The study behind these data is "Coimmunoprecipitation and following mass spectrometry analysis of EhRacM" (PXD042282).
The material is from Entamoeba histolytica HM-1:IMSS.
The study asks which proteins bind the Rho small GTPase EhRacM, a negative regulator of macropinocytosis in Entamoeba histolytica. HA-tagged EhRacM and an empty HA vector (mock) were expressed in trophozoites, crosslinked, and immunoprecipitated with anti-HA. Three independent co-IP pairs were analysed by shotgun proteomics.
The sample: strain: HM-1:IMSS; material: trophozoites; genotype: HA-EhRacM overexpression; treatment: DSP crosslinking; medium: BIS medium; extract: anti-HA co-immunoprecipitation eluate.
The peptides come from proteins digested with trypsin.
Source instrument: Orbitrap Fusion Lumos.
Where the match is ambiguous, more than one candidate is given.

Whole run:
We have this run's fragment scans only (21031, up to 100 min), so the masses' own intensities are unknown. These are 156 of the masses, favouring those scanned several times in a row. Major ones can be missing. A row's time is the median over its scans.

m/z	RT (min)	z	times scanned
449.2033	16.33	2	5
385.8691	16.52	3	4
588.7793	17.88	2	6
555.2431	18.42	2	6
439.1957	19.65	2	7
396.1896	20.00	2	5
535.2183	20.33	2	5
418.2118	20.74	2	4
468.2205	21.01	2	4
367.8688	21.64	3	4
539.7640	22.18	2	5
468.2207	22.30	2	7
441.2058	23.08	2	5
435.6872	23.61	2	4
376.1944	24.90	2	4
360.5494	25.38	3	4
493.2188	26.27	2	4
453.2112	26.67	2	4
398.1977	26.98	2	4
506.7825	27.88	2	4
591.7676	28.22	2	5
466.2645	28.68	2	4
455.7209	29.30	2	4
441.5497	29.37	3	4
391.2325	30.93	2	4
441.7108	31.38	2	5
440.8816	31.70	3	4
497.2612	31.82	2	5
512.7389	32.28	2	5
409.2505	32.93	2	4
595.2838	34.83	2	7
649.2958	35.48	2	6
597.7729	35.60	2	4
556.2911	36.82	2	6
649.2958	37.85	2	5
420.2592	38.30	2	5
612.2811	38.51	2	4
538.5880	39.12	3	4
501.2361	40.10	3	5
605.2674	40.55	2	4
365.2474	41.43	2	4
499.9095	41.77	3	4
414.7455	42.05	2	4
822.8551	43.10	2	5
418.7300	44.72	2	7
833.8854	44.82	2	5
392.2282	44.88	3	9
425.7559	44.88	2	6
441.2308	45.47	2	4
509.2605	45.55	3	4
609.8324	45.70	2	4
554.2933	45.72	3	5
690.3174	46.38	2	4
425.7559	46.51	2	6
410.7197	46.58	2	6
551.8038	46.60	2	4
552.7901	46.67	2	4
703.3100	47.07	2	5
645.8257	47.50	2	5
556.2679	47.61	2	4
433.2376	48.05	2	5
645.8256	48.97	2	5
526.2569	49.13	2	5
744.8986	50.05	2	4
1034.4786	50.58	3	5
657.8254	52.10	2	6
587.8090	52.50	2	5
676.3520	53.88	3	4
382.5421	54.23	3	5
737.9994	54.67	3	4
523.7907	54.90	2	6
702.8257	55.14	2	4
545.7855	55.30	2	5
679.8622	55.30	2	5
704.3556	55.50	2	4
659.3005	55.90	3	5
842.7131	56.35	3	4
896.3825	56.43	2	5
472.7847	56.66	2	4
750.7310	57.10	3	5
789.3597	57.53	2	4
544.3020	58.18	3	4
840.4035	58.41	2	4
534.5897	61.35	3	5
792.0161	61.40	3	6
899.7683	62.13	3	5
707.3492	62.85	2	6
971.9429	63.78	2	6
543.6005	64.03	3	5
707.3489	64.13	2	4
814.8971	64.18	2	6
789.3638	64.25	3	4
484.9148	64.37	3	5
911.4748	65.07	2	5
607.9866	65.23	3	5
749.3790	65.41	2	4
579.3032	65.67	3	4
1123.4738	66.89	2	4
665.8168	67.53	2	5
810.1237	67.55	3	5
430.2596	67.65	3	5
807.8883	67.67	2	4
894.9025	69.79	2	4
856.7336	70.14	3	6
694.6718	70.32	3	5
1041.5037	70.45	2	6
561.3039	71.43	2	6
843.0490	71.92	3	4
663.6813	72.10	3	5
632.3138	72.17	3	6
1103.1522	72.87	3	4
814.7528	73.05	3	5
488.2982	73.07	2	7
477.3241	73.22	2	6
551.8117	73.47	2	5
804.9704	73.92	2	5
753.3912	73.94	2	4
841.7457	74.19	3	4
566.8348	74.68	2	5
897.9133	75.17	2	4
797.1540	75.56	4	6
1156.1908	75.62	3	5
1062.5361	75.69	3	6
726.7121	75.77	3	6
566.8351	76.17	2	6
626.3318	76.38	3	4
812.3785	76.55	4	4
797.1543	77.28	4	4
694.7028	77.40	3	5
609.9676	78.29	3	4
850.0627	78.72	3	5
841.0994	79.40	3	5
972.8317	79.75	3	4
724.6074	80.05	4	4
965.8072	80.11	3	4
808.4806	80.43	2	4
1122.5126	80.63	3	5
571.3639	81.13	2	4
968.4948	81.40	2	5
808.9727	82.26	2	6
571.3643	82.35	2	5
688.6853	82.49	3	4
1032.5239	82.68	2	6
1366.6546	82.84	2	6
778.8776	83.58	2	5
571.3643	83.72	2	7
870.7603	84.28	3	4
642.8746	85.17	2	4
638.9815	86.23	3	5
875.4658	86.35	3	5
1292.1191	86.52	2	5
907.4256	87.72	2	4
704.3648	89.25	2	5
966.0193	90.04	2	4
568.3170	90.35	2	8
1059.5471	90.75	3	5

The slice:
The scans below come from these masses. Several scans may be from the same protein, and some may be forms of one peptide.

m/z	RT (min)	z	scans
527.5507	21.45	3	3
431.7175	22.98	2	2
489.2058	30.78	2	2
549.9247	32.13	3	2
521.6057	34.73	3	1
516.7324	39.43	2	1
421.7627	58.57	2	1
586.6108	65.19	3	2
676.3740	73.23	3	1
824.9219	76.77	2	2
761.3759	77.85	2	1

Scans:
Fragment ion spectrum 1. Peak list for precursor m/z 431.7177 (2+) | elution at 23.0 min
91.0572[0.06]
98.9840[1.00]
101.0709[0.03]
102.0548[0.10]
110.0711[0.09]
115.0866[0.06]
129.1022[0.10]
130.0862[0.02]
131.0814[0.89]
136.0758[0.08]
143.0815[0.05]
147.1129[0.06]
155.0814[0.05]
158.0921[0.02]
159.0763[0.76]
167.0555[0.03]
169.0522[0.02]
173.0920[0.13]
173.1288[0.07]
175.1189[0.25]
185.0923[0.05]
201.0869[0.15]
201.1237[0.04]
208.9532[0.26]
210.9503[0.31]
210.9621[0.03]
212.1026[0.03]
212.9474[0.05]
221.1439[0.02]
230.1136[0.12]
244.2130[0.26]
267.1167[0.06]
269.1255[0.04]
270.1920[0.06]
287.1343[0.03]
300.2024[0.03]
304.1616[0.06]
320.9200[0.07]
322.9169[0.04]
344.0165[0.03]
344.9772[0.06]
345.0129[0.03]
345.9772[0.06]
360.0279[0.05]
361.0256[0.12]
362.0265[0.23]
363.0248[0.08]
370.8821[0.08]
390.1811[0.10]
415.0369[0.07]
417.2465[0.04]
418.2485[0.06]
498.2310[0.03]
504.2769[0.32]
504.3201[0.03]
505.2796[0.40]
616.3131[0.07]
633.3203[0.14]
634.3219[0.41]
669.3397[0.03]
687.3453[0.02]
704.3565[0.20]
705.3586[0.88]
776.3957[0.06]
Ranked matches: {"SAAESIER": 0.99}
From: Proline--tRNA ligase (EHI_040400, C4M2G9)
Labelled peaks:
- y1, 175.1189
- y2, 304.1616
- y3, 417.2465
- y4, 504.2769
- y5, 633.3203
- y6, 704.3565
- b2, 159.0763
- b3, 230.1136
- y1-NH3, 158.0921
- y2-NH3, 287.1343
- b3-H2O, 212.1026
- a2, 131.0814
- immonium E, 102.0548

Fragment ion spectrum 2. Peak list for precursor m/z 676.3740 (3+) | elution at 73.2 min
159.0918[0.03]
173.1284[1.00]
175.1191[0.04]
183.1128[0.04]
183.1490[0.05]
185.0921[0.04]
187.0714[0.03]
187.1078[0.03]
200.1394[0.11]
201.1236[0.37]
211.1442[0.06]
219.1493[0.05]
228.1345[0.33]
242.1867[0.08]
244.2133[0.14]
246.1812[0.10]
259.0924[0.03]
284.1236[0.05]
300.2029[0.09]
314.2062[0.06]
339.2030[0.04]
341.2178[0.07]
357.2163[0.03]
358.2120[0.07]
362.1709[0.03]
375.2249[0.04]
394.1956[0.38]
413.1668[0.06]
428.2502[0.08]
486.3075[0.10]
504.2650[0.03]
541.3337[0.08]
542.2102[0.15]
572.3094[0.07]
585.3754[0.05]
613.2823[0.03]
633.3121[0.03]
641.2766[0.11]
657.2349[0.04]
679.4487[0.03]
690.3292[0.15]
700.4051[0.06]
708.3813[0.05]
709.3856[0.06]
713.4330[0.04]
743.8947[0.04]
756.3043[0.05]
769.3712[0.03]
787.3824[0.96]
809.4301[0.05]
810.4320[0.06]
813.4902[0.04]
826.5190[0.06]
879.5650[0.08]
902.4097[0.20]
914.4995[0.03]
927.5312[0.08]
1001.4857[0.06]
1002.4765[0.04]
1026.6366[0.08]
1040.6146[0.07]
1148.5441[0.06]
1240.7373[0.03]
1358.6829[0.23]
Ranked matches: {"SIINLKPIFVDPGEEEVK": 0.99}
From: Rab family GTPase (EHI_168600, C4MBH0)
Labelled peaks:
- y2, 246.1812
- y3, 375.2249
- y4, 504.2650
- y5, 633.3121
- y6, 690.3292
- y7, 787.3824
- y7^2+, 394.1956
- y8, 902.4097
- y9, 1001.4857
- y10, 1148.5441
- y12, 1358.6829
- y13^2+, 743.8947
- b2, 201.1236
- b3, 314.2062
- b4, 428.2502
- b5, 541.3337
- b8, 879.5650
- b9, 1026.6366
- b11, 1240.7373
- y3-H2O, 357.2163
- y7-H2O, 769.3712
- b2-H2O, 183.1128
- a2, 173.1284
- internal PI-CO, 183.1490
- internal GE, 187.0714
- internal IN-CO, 200.1394
- internal PI, 211.1442
- internal IN, 228.1345
- internal LK, 242.1867
- internal EE, 259.0924
- internal PGE, 284.1236
- internal IIN, 341.2178
- internal PIF, 358.2120
- internal FVD, 362.1709
- internal PGEE, 413.1668
- internal KPIF, 486.3075
- internal PGEEE, 542.2102
- internal PIFVD, 572.3094
- internal PGEEEV, 641.2766

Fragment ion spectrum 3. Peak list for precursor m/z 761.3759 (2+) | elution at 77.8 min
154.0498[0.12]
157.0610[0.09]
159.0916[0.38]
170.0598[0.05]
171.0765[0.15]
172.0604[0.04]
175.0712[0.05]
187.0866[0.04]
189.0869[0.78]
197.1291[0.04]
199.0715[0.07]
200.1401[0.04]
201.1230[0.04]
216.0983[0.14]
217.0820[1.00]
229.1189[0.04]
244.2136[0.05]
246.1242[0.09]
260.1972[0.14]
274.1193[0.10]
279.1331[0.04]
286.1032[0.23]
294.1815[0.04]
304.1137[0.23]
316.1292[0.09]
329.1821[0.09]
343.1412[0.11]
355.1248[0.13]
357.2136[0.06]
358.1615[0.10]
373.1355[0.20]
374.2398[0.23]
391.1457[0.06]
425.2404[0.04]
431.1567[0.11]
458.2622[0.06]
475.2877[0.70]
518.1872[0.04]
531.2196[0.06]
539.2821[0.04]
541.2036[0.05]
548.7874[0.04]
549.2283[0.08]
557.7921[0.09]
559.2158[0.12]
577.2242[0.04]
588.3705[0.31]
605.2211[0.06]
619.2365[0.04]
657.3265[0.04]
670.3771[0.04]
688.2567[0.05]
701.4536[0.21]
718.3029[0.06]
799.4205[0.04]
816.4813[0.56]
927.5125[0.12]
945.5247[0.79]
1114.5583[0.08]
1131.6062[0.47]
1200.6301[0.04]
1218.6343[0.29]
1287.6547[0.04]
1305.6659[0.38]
Ranked matches: {"SESSWEDLITNIK": 0.99}
From: Proline--tRNA ligase (EHI_040400, C4M2G9)
Labelled peaks:
- y2, 260.1972
- y3, 374.2398
- y4, 475.2877
- y5, 588.3705
- y6, 701.4536
- y7, 816.4813
- y8, 945.5247
- y9, 1131.6062
- y10, 1218.6343
- y11, 1305.6659
- b2, 217.0820
- b3, 304.1137
- b4, 391.1457
- b5, 577.2242
- y3-NH3, 357.2136
- y4-NH3, 458.2622
- y8-H2O, 927.5125
- y9-NH3^2+, 557.7921
- y10-H2O, 1200.6301
- y11-H2O, 1287.6547
- b2-H2O, 199.0715
- b3-H2O, 286.1032
- b4-H2O, 373.1355
- b5-H2O, 559.2158
- b6-H2O, 688.2567
- a2, 189.0869
- a5, 549.2283
- internal SS-H2O, 157.0610
- internal SS, 175.0712
- internal DL-CO, 201.1230
- internal TN, 216.0983
- internal DL, 229.1189
- internal SW-CO, 246.1242
- internal SW, 274.1193
- internal WE, 316.1292
- internal ITN, 329.1821
- internal EDL, 358.1615
- internal WED, 431.1567
- internal SWED, 518.1872
- immonium W, 159.0916

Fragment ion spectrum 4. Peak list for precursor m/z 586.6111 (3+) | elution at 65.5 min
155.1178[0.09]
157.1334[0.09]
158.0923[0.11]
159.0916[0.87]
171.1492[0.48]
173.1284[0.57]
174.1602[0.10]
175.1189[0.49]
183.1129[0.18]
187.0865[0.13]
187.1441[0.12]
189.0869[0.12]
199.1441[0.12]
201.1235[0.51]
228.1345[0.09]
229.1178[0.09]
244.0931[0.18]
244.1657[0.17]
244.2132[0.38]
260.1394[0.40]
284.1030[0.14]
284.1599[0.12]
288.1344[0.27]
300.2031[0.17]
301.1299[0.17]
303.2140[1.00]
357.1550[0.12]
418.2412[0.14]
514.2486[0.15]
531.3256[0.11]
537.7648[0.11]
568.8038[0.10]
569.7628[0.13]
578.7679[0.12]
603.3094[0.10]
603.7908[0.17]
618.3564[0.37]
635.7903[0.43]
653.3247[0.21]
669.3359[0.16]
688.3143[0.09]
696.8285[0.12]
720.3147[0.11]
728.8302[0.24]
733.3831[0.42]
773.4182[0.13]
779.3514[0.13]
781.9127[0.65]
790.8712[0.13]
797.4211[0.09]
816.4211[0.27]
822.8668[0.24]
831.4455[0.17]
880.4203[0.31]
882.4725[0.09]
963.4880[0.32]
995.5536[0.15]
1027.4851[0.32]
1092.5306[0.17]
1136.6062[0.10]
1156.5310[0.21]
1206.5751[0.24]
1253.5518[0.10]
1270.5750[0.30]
Ranked matches: {"ISTWNEFM[+15.9949]DSLDKR": 0.99}
From: Proline--tRNA ligase (EHI_040400, C4M2G9)
Labelled peaks:
- y1, 175.1189
- y2, 303.2140
- y3, 418.2412
- y4, 531.3256
- y5, 618.3564
- y6, 733.3831
- y7, 880.4203
- y8, 1027.4851
- y8^2+, 514.2486
- y9, 1156.5310
- y9^2+, 578.7679
- y10, 1270.5750
- y10^2+, 635.7903
- y11^2+, 728.8302
- y12^2+, 779.3514
- y13^2+, 822.8668
- b2, 201.1235
- y1-NH3, 158.0923
- y7-CH4SO, 816.4211
- y8-CH4SO, 963.4880
- y9-CH4SO, 1092.5306
- y9-H2O^2+, 569.7628
- y10-CH4SO, 1206.5751
- y10-NH3, 1253.5518
- y10-CH4SO^2+, 603.7908
- y11-CH4SO^2+, 696.8285
- y11-NH3^2+, 720.3147
- y13-CH4SO^2+, 790.8712
- b2-H2O, 183.1129
- b3-H2O, 284.1599
- a2, 173.1284
- internal ST, 189.0869
- internal LD, 229.1178
- internal NE, 244.0931
- internal TW-CO, 260.1394
- internal TW, 288.1344
- internal WN, 301.1299
- immonium W, 159.0916

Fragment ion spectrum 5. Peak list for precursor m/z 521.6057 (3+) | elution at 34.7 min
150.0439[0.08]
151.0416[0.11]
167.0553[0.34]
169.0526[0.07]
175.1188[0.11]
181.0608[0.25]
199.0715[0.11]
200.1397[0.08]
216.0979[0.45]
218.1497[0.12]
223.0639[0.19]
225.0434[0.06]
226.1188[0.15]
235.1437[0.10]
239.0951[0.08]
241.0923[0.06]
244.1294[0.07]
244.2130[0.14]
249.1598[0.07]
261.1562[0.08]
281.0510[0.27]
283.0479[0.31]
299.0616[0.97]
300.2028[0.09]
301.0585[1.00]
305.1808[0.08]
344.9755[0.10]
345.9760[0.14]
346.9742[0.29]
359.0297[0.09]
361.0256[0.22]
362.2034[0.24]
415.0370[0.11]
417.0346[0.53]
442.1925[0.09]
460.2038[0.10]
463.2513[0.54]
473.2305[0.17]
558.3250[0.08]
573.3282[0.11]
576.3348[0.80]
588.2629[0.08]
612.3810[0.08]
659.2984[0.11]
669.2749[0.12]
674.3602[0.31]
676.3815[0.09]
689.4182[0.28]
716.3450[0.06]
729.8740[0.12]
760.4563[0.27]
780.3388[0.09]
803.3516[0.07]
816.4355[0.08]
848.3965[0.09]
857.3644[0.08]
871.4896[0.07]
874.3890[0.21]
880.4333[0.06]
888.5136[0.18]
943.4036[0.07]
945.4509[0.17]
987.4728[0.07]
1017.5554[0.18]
Ranked matches: {"SQSDKEQAILTGSAK": 0.99}
From: Proline--tRNA ligase (EHI_040400, C4M2G9)
Labelled peaks:
- y2, 218.1497
- y3, 305.1808
- y4, 362.2034
- y5, 463.2513
- y6, 576.3348
- y7, 689.4182
- y8, 760.4563
- y9, 888.5136
- y10, 1017.5554
- y11^2+, 573.3282
- y13^2+, 674.3602
- b2, 216.0979
- b7, 803.3516
- b8, 874.3890
- b9, 987.4728
- y2-H2O, 200.1397
- y6-H2O, 558.3250
- y9-NH3, 871.4896
- y14-NH3^2+, 729.8740
- b2-NH3, 199.0715
- b8-NH3, 857.3644
- internal SDKE, 460.2038

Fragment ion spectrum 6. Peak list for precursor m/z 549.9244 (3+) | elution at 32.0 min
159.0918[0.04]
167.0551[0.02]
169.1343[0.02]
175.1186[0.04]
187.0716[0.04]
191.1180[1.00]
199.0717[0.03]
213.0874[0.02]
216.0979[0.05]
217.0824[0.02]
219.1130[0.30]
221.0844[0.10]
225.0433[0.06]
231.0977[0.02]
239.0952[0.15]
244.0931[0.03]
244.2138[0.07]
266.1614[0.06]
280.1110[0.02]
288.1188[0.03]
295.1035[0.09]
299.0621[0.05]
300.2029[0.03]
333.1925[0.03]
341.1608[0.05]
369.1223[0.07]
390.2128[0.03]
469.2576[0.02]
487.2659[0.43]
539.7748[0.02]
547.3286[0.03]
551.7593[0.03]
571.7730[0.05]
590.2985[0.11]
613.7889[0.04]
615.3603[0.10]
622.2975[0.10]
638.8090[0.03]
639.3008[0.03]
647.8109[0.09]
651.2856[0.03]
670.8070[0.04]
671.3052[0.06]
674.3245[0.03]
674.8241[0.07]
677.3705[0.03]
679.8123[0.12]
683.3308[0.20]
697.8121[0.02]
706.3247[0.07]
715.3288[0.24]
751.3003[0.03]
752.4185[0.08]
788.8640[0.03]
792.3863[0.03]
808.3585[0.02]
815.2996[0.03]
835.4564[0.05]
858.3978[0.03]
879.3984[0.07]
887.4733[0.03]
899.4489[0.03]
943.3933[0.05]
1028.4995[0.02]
Ranked matches: {"AFADTNEM[+15.9949]HKPGWK": 0.99}
From: Proline--tRNA ligase (EHI_040400, C4M2G9)
Labelled peaks:
- y2, 333.1925
- y3, 390.2128
- y4, 487.2659
- y5, 615.3603
- y6, 752.4185
- y7, 899.4489
- y8, 1028.4995
- y9^2+, 571.7730
- y10^2+, 622.2975
- y11^2+, 679.8123
- y12^2+, 715.3288
- y13^2+, 788.8640
- b2, 219.1130
- y4-H2O, 469.2576
- y7-CH4SO, 835.4564
- y9-CH4SO^2+, 539.7748
- y10-CH4SO^2+, 590.2985
- y10-NH3^2+, 613.7889
- y11-CH4SO^2+, 647.8109
- y11-H2O^2+, 670.8070
- y12-CH4SO^2+, 683.3308
- y12-H2O^2+, 706.3247
- a2, 191.1180
- internal AD, 187.0716
- internal DT-H2O, 199.0717
- internal TN, 216.0979
- internal DT, 217.0824
- internal NE, 244.0931
- internal HK, 266.1614
- internal ADT, 288.1188
- internal PGW, 341.1608
- immonium W, 159.0918
- y11-H2O^2+ iso1, 671.3052

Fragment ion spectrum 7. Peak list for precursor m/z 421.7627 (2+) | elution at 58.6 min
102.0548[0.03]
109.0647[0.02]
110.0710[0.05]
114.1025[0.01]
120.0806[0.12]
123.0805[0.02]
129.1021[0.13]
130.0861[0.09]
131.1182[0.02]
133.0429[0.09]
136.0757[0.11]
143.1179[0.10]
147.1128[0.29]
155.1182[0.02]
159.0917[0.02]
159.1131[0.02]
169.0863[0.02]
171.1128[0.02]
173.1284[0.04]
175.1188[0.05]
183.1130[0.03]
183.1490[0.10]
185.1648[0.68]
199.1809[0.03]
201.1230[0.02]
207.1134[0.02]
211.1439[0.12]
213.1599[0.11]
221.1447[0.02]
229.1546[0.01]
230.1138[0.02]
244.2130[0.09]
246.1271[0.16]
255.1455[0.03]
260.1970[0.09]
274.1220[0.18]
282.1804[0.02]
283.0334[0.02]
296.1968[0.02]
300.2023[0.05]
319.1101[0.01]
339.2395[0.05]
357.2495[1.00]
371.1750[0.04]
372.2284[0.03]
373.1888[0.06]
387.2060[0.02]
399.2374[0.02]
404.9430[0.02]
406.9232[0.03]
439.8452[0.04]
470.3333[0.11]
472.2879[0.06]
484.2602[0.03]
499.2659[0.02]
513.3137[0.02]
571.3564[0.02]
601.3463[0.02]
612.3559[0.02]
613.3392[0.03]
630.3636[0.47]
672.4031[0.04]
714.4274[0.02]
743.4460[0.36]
Ranked matches: {"VLC[+57.0215]IPLK": 0.99}
From: Proline--tRNA ligase (EHI_040400, C4M2G9)
Labelled peaks:
- y1, 147.1128
- y2, 260.1970
- y3, 357.2495
- y4, 470.3333
- y5, 630.3636
- y6, 743.4460
- y6^2+, 372.2284
- b2, 213.1599
- b3, 373.1888
- y1-H2O, 129.1021
- y1-NH3, 130.0861
- y3-H2O, 339.2395
- y5-NH3, 613.3392
- a2, 185.1648
- internal IP-CO, 183.1490
- internal IP, 211.1439
- internal LC[+57.0215]-CO, 246.1271
- internal LC[+57.0215], 274.1220
- internal C[+57.0215]IP, 371.1750
- internal LC[+57.0215]I, 387.2060
- internal LC[+57.0215]IP, 484.2602
- immonium C(cam), 133.0429

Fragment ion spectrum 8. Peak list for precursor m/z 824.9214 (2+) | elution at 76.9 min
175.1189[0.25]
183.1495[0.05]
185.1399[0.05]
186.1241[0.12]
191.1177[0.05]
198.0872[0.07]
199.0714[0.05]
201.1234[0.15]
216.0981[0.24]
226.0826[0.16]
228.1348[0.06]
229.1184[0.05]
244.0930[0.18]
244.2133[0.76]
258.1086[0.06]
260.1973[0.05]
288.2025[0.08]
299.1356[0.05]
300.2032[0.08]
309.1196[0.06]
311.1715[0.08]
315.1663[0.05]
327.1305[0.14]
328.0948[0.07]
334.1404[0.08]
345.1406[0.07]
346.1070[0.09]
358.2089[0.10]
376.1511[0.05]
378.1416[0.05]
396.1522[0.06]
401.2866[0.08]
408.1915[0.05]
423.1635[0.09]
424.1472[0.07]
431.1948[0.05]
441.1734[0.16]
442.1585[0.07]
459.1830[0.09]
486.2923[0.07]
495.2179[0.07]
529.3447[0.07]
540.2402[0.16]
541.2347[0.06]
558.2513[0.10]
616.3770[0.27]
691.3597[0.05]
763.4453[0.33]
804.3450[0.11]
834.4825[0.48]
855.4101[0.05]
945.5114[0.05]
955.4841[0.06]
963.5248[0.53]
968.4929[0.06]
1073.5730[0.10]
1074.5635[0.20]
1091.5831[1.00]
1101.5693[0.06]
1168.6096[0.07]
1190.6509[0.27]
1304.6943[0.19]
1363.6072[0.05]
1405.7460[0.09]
Ranked matches: {"ENTNVQEAFSQLLR": 0.99}
From: Rab family GTPase (EHI_168600, C4MBH0)
Labelled peaks:
- y1, 175.1189
- y2, 288.2025
- y3, 401.2866
- y4, 529.3447
- y5, 616.3770
- y6, 763.4453
- y7, 834.4825
- y8, 963.5248
- y9, 1091.5831
- y10, 1190.6509
- y11, 1304.6943
- y12, 1405.7460
- b2, 244.0930
- b3, 345.1406
- b4, 459.1830
- b5, 558.2513
- y8-H2O, 945.5114
- y9-H2O, 1073.5730
- y9-NH3, 1074.5635
- b2-H2O, 226.0826
- b3-H2O, 327.1305
- b4-H2O, 441.1734
- b4-NH3, 442.1585
- b5-H2O, 540.2402
- a2, 216.0981
- internal VQ, 228.1348
- internal QE, 258.1086
- internal TNV, 315.1663

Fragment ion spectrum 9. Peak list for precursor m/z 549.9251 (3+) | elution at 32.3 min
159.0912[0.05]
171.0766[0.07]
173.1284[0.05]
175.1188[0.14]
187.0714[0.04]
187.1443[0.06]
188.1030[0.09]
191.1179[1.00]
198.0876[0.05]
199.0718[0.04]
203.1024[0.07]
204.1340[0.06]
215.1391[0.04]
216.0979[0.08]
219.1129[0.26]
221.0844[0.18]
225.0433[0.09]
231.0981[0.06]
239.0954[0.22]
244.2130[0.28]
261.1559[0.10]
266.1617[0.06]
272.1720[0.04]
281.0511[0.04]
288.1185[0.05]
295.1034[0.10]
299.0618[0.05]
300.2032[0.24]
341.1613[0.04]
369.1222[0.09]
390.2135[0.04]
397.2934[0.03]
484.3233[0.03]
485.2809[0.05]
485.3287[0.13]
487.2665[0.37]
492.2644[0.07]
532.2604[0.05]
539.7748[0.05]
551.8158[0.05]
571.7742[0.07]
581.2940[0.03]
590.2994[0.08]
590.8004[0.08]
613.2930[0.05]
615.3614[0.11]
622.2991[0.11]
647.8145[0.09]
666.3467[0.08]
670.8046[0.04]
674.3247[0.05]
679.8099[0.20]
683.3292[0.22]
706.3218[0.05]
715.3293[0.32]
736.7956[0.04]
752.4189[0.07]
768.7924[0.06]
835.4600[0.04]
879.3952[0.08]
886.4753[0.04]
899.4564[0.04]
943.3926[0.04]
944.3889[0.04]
The same precursor as scan 6 and at about the same time. Shared peaks include that scan's y4, y5, y6, y7, y9^2+, y10^2+, y11^2+ and y12^2+.
Ranked matches: {"AFADTNEM[+15.9949]HKPGWK": 0.99}
From: Proline--tRNA ligase (EHI_040400, C4M2G9)
Labelled peaks:
- y3, 390.2135
- y4, 487.2665
- y5, 615.3614
- y6, 752.4189
- y7, 899.4564
- y9^2+, 571.7742
- y10^2+, 622.2991
- y11^2+, 679.8099
- y12^2+, 715.3293
- b2, 219.1129
- y7-CH4SO, 835.4600
- y9-CH4SO^2+, 539.7748
- y10-CH4SO^2+, 590.2994
- y10-H2O^2+, 613.2930
- y11-CH4SO^2+, 647.8145
- y11-H2O^2+, 670.8046
- y12-CH4SO^2+, 683.3292
- y12-H2O^2+, 706.3218
- a2, 191.1179
- internal AD, 187.0714
- internal TN-CO, 188.1030
- internal TN-H2O, 198.0876
- internal TN, 216.0979
- internal HK, 266.1617
- internal ADT, 288.1185
- internal PGW, 341.1613
- immonium W, 159.0912
- y10-CH4SO^2+ iso1, 590.8004

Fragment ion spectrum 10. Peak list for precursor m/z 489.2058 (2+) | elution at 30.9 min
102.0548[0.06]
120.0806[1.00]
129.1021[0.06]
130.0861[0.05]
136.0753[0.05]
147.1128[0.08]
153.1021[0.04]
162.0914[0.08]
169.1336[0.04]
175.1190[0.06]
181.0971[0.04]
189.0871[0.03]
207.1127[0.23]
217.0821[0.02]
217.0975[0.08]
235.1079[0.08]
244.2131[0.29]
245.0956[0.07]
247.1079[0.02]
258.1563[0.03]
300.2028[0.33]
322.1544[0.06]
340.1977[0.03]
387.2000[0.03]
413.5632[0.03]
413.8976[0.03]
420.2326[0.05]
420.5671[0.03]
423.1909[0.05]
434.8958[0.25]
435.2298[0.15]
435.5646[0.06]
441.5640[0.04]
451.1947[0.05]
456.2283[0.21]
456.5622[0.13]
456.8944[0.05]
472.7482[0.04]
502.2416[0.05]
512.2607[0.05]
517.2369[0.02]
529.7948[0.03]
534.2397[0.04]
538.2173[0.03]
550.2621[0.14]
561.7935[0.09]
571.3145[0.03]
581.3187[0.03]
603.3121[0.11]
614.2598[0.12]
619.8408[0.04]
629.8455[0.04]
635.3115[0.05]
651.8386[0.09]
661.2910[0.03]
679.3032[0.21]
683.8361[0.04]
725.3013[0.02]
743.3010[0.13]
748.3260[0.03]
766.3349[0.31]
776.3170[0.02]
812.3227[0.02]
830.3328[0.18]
Ranked matches: {"FSEYEM[+15.9949]R": 0.99}
From: Proline--tRNA ligase (EHI_040400, C4M2G9)
Labelled peaks:
- y1, 175.1190
- y2, 322.1544
- y3, 451.1947
- y4, 614.2598
- y5, 743.3010
- y6, 830.3328
- b2, 235.1079
- y2-CH4SO, 258.1563
- y3-CH4SO, 387.2000
- y4-CH4SO, 550.2621
- y5-CH4SO, 679.3032
- y6-CH4SO, 766.3349
- y6-H2O, 812.3227
- b2-H2O, 217.0975
- a2, 207.1127
- immonium E, 102.0548
- immonium F, 120.0806
- immonium Y, 136.0753

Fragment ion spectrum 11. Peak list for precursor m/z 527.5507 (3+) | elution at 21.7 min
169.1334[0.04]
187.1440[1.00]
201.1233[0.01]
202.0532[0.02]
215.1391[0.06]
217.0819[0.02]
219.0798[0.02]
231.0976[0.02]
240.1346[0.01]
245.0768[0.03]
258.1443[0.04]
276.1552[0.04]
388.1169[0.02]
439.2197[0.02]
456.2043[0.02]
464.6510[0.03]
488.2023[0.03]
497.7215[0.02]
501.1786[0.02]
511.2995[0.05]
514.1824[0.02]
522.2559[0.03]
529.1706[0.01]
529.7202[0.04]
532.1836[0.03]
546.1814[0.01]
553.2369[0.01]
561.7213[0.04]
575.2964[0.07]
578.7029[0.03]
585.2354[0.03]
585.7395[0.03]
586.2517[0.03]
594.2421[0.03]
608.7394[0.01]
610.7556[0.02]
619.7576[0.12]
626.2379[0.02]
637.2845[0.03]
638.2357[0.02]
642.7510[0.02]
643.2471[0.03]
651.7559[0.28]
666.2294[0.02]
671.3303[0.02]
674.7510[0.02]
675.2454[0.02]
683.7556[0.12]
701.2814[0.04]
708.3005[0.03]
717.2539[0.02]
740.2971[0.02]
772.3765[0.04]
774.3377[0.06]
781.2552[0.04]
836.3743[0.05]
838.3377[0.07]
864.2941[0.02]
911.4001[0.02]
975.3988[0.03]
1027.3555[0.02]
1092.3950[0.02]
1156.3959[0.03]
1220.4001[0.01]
Ranked matches: {"TIDEM[+15.9949]HHDM[+15.9949]YEK": 0.99}
From: Proline--tRNA ligase (EHI_040400, C4M2G9)
Labelled peaks:
- y2, 276.1552
- y3, 439.2197
- y4, 586.2517
- y5, 701.2814
- y6, 838.3377
- y7, 975.3988
- y7^2+, 488.2023
- y8^2+, 561.7213
- y9^2+, 626.2379
- y10^2+, 683.7556
- y11^2+, 740.2971
- b2, 215.1391
- y2-H2O, 258.1443
- y4-CH4SO, 522.2559
- y5-CH4SO, 637.2845
- y6-CH4SO, 774.3377
- y7-CH4SO, 911.4001
- y7-CH4SO^2+, 456.2043
- y8-CH4SO^2+, 529.7202
- y9-CH4SO^2+, 594.2421
- y10-CH4SO^2+, 651.7559
- y10-H2O^2+, 674.7510
- y10-NH3^2+, 675.2454
- y11-CH4SO^2+, 708.3005
- a2, 187.1440
- internal DE-CO, 217.0819
- internal DE, 245.0768
- internal DEM[+15.9949]H, 529.1706

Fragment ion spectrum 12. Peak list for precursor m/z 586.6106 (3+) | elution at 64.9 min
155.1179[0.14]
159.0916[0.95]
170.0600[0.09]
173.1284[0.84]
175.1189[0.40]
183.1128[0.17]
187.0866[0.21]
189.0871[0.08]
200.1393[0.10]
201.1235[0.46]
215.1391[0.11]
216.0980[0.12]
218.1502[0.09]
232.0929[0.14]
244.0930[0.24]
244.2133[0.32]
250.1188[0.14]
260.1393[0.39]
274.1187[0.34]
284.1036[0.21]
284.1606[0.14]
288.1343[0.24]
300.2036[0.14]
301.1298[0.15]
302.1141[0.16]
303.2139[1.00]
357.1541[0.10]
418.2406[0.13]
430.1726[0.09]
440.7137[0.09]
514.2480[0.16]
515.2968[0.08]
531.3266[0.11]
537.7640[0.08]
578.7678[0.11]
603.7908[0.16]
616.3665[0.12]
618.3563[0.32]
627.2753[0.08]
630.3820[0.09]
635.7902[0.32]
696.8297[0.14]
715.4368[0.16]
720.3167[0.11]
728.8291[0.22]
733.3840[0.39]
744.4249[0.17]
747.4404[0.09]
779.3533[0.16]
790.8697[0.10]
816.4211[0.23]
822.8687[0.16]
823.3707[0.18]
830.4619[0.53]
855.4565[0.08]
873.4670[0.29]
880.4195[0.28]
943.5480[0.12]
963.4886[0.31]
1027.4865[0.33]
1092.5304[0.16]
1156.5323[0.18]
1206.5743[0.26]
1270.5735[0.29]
Same precursor as scan 4. The peaks in common include that scan's y8^2+, y9, y9^2+, y10, y10^2+, y11^2+, y12^2+ and y13^2+.
Ranked matches: {"ISTWNEFM[+15.9949]DSLDKR": 0.99}
From: Proline--tRNA ligase (EHI_040400, C4M2G9)
Labelled peaks:
- y1, 175.1189
- y2, 303.2139
- y3, 418.2406
- y4, 531.3266
- y5, 618.3563
- y6, 733.3840
- y7, 880.4195
- y7^2+, 440.7137
- y8, 1027.4865
- y8^2+, 514.2480
- y9, 1156.5323
- y9^2+, 578.7678
- y10, 1270.5735
- y10^2+, 635.7902
- y11^2+, 728.8291
- y12^2+, 779.3533
- y13^2+, 822.8687
- b2, 201.1235
- y7-CH4SO, 816.4211
- y8-CH4SO, 963.4886
- y9-CH4SO, 1092.5304
- y10-CH4SO, 1206.5743
- y10-CH4SO^2+, 603.7908
- y10-NH3^2+, 627.2753
- y11-CH4SO^2+, 696.8297
- y11-NH3^2+, 720.3167
- y13-CH4SO^2+, 790.8697
- b2-H2O, 183.1128
- b3-H2O, 284.1606
- a2, 173.1284
- internal ST, 189.0871
- internal NE-CO, 216.0980
- internal NE, 244.0930
- internal TW-CO, 260.1393
- internal TW, 288.1343
- internal WN, 301.1298
- internal WNE, 430.1726
- immonium W, 159.0916
- y13^2+ iso1, 823.3707

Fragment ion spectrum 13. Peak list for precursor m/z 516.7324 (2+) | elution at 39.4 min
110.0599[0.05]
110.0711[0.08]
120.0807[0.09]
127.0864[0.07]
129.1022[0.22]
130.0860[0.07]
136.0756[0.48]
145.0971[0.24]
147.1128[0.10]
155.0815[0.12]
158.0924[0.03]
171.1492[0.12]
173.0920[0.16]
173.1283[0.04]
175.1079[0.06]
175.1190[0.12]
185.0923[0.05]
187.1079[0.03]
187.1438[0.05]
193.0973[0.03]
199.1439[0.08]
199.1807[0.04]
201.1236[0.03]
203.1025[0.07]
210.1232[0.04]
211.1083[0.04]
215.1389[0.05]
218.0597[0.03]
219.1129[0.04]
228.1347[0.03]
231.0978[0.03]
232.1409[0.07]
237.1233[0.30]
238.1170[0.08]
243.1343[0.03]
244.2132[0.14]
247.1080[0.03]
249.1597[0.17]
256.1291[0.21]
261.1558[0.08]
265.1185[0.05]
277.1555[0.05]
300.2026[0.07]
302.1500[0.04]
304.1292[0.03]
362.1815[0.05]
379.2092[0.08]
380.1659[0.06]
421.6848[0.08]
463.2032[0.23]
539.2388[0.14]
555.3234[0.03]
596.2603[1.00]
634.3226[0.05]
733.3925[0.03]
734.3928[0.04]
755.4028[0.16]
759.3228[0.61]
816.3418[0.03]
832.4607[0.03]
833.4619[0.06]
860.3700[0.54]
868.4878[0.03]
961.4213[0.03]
Ranked matches: {"ATTYGC[+57.0215]FGR": 0.99}
From: Proline--tRNA ligase (EHI_040400, C4M2G9)
Labelled peaks:
- y1, 175.1190
- y2, 232.1409
- y3, 379.2092
- y4, 539.2388
- y5, 596.2603
- y6, 759.3228
- y6^2+, 380.1659
- y7, 860.3700
- y8, 961.4213
- b2, 173.0920
- y1-NH3, 158.0924
- y3-NH3, 362.1815
- y7-H2O^2+, 421.6848
- b2-H2O, 155.0815
- b3-H2O, 256.1291
- a2, 145.0971
- internal TT-CO, 175.1079
- internal TT-H2O, 185.0923
- internal TT, 203.1025
- internal GC[+57.0215], 218.0597
- internal TY-CO, 237.1233
- internal TY-H2O, 247.1080
- internal TY, 265.1185
- immonium F, 120.0807
- immonium Y, 136.0756

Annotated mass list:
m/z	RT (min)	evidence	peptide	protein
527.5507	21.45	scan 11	TIDEM[+15.9949]HHDM[+15.9949]YEK	Proline--tRNA ligase (C4M2G9)
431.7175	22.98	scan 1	SAAESIER	Proline--tRNA ligase (C4M2G9)
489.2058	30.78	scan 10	FSEYEM[+15.9949]R	Proline--tRNA ligase (C4M2G9)
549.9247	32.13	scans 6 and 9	AFADTNEM[+15.9949]HKPGWK	Proline--tRNA ligase (C4M2G9)
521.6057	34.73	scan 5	SQSDKEQAILTGSAK	Proline--tRNA ligase (C4M2G9)
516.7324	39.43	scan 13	ATTYGC[+57.0215]FGR	Proline--tRNA ligase (C4M2G9)
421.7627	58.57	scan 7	VLC[+57.0215]IPLK	Proline--tRNA ligase (C4M2G9)
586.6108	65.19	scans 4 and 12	ISTWNEFM[+15.9949]DSLDKR	Proline--tRNA ligase (C4M2G9)
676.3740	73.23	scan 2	SIINLKPIFVDPGEEEVK	Rab family GTPase (C4MBH0)
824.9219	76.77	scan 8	ENTNVQEAFSQLLR	Rab family GTPase (C4MBH0)
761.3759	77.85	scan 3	SESSWEDLITNIK	Proline--tRNA ligase (C4M2G9)

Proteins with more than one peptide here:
- Scans 1, 3, 4, 5, 6, 7, 9, 10, 11, 12 and 13: 9 peptides of Proline--tRNA ligase (EHI_040400, C4M2G9). These scans cover residues 358-378, 407-419, 421-432, 444-457, 478-485, 488-509 and 526-534 of its 536 residues.
- Scans 2 and 8: 2 peptides of Rab family GTPase (EHI_168600, C4MBH0). These scans cover residues 153-184 of its 198 residues.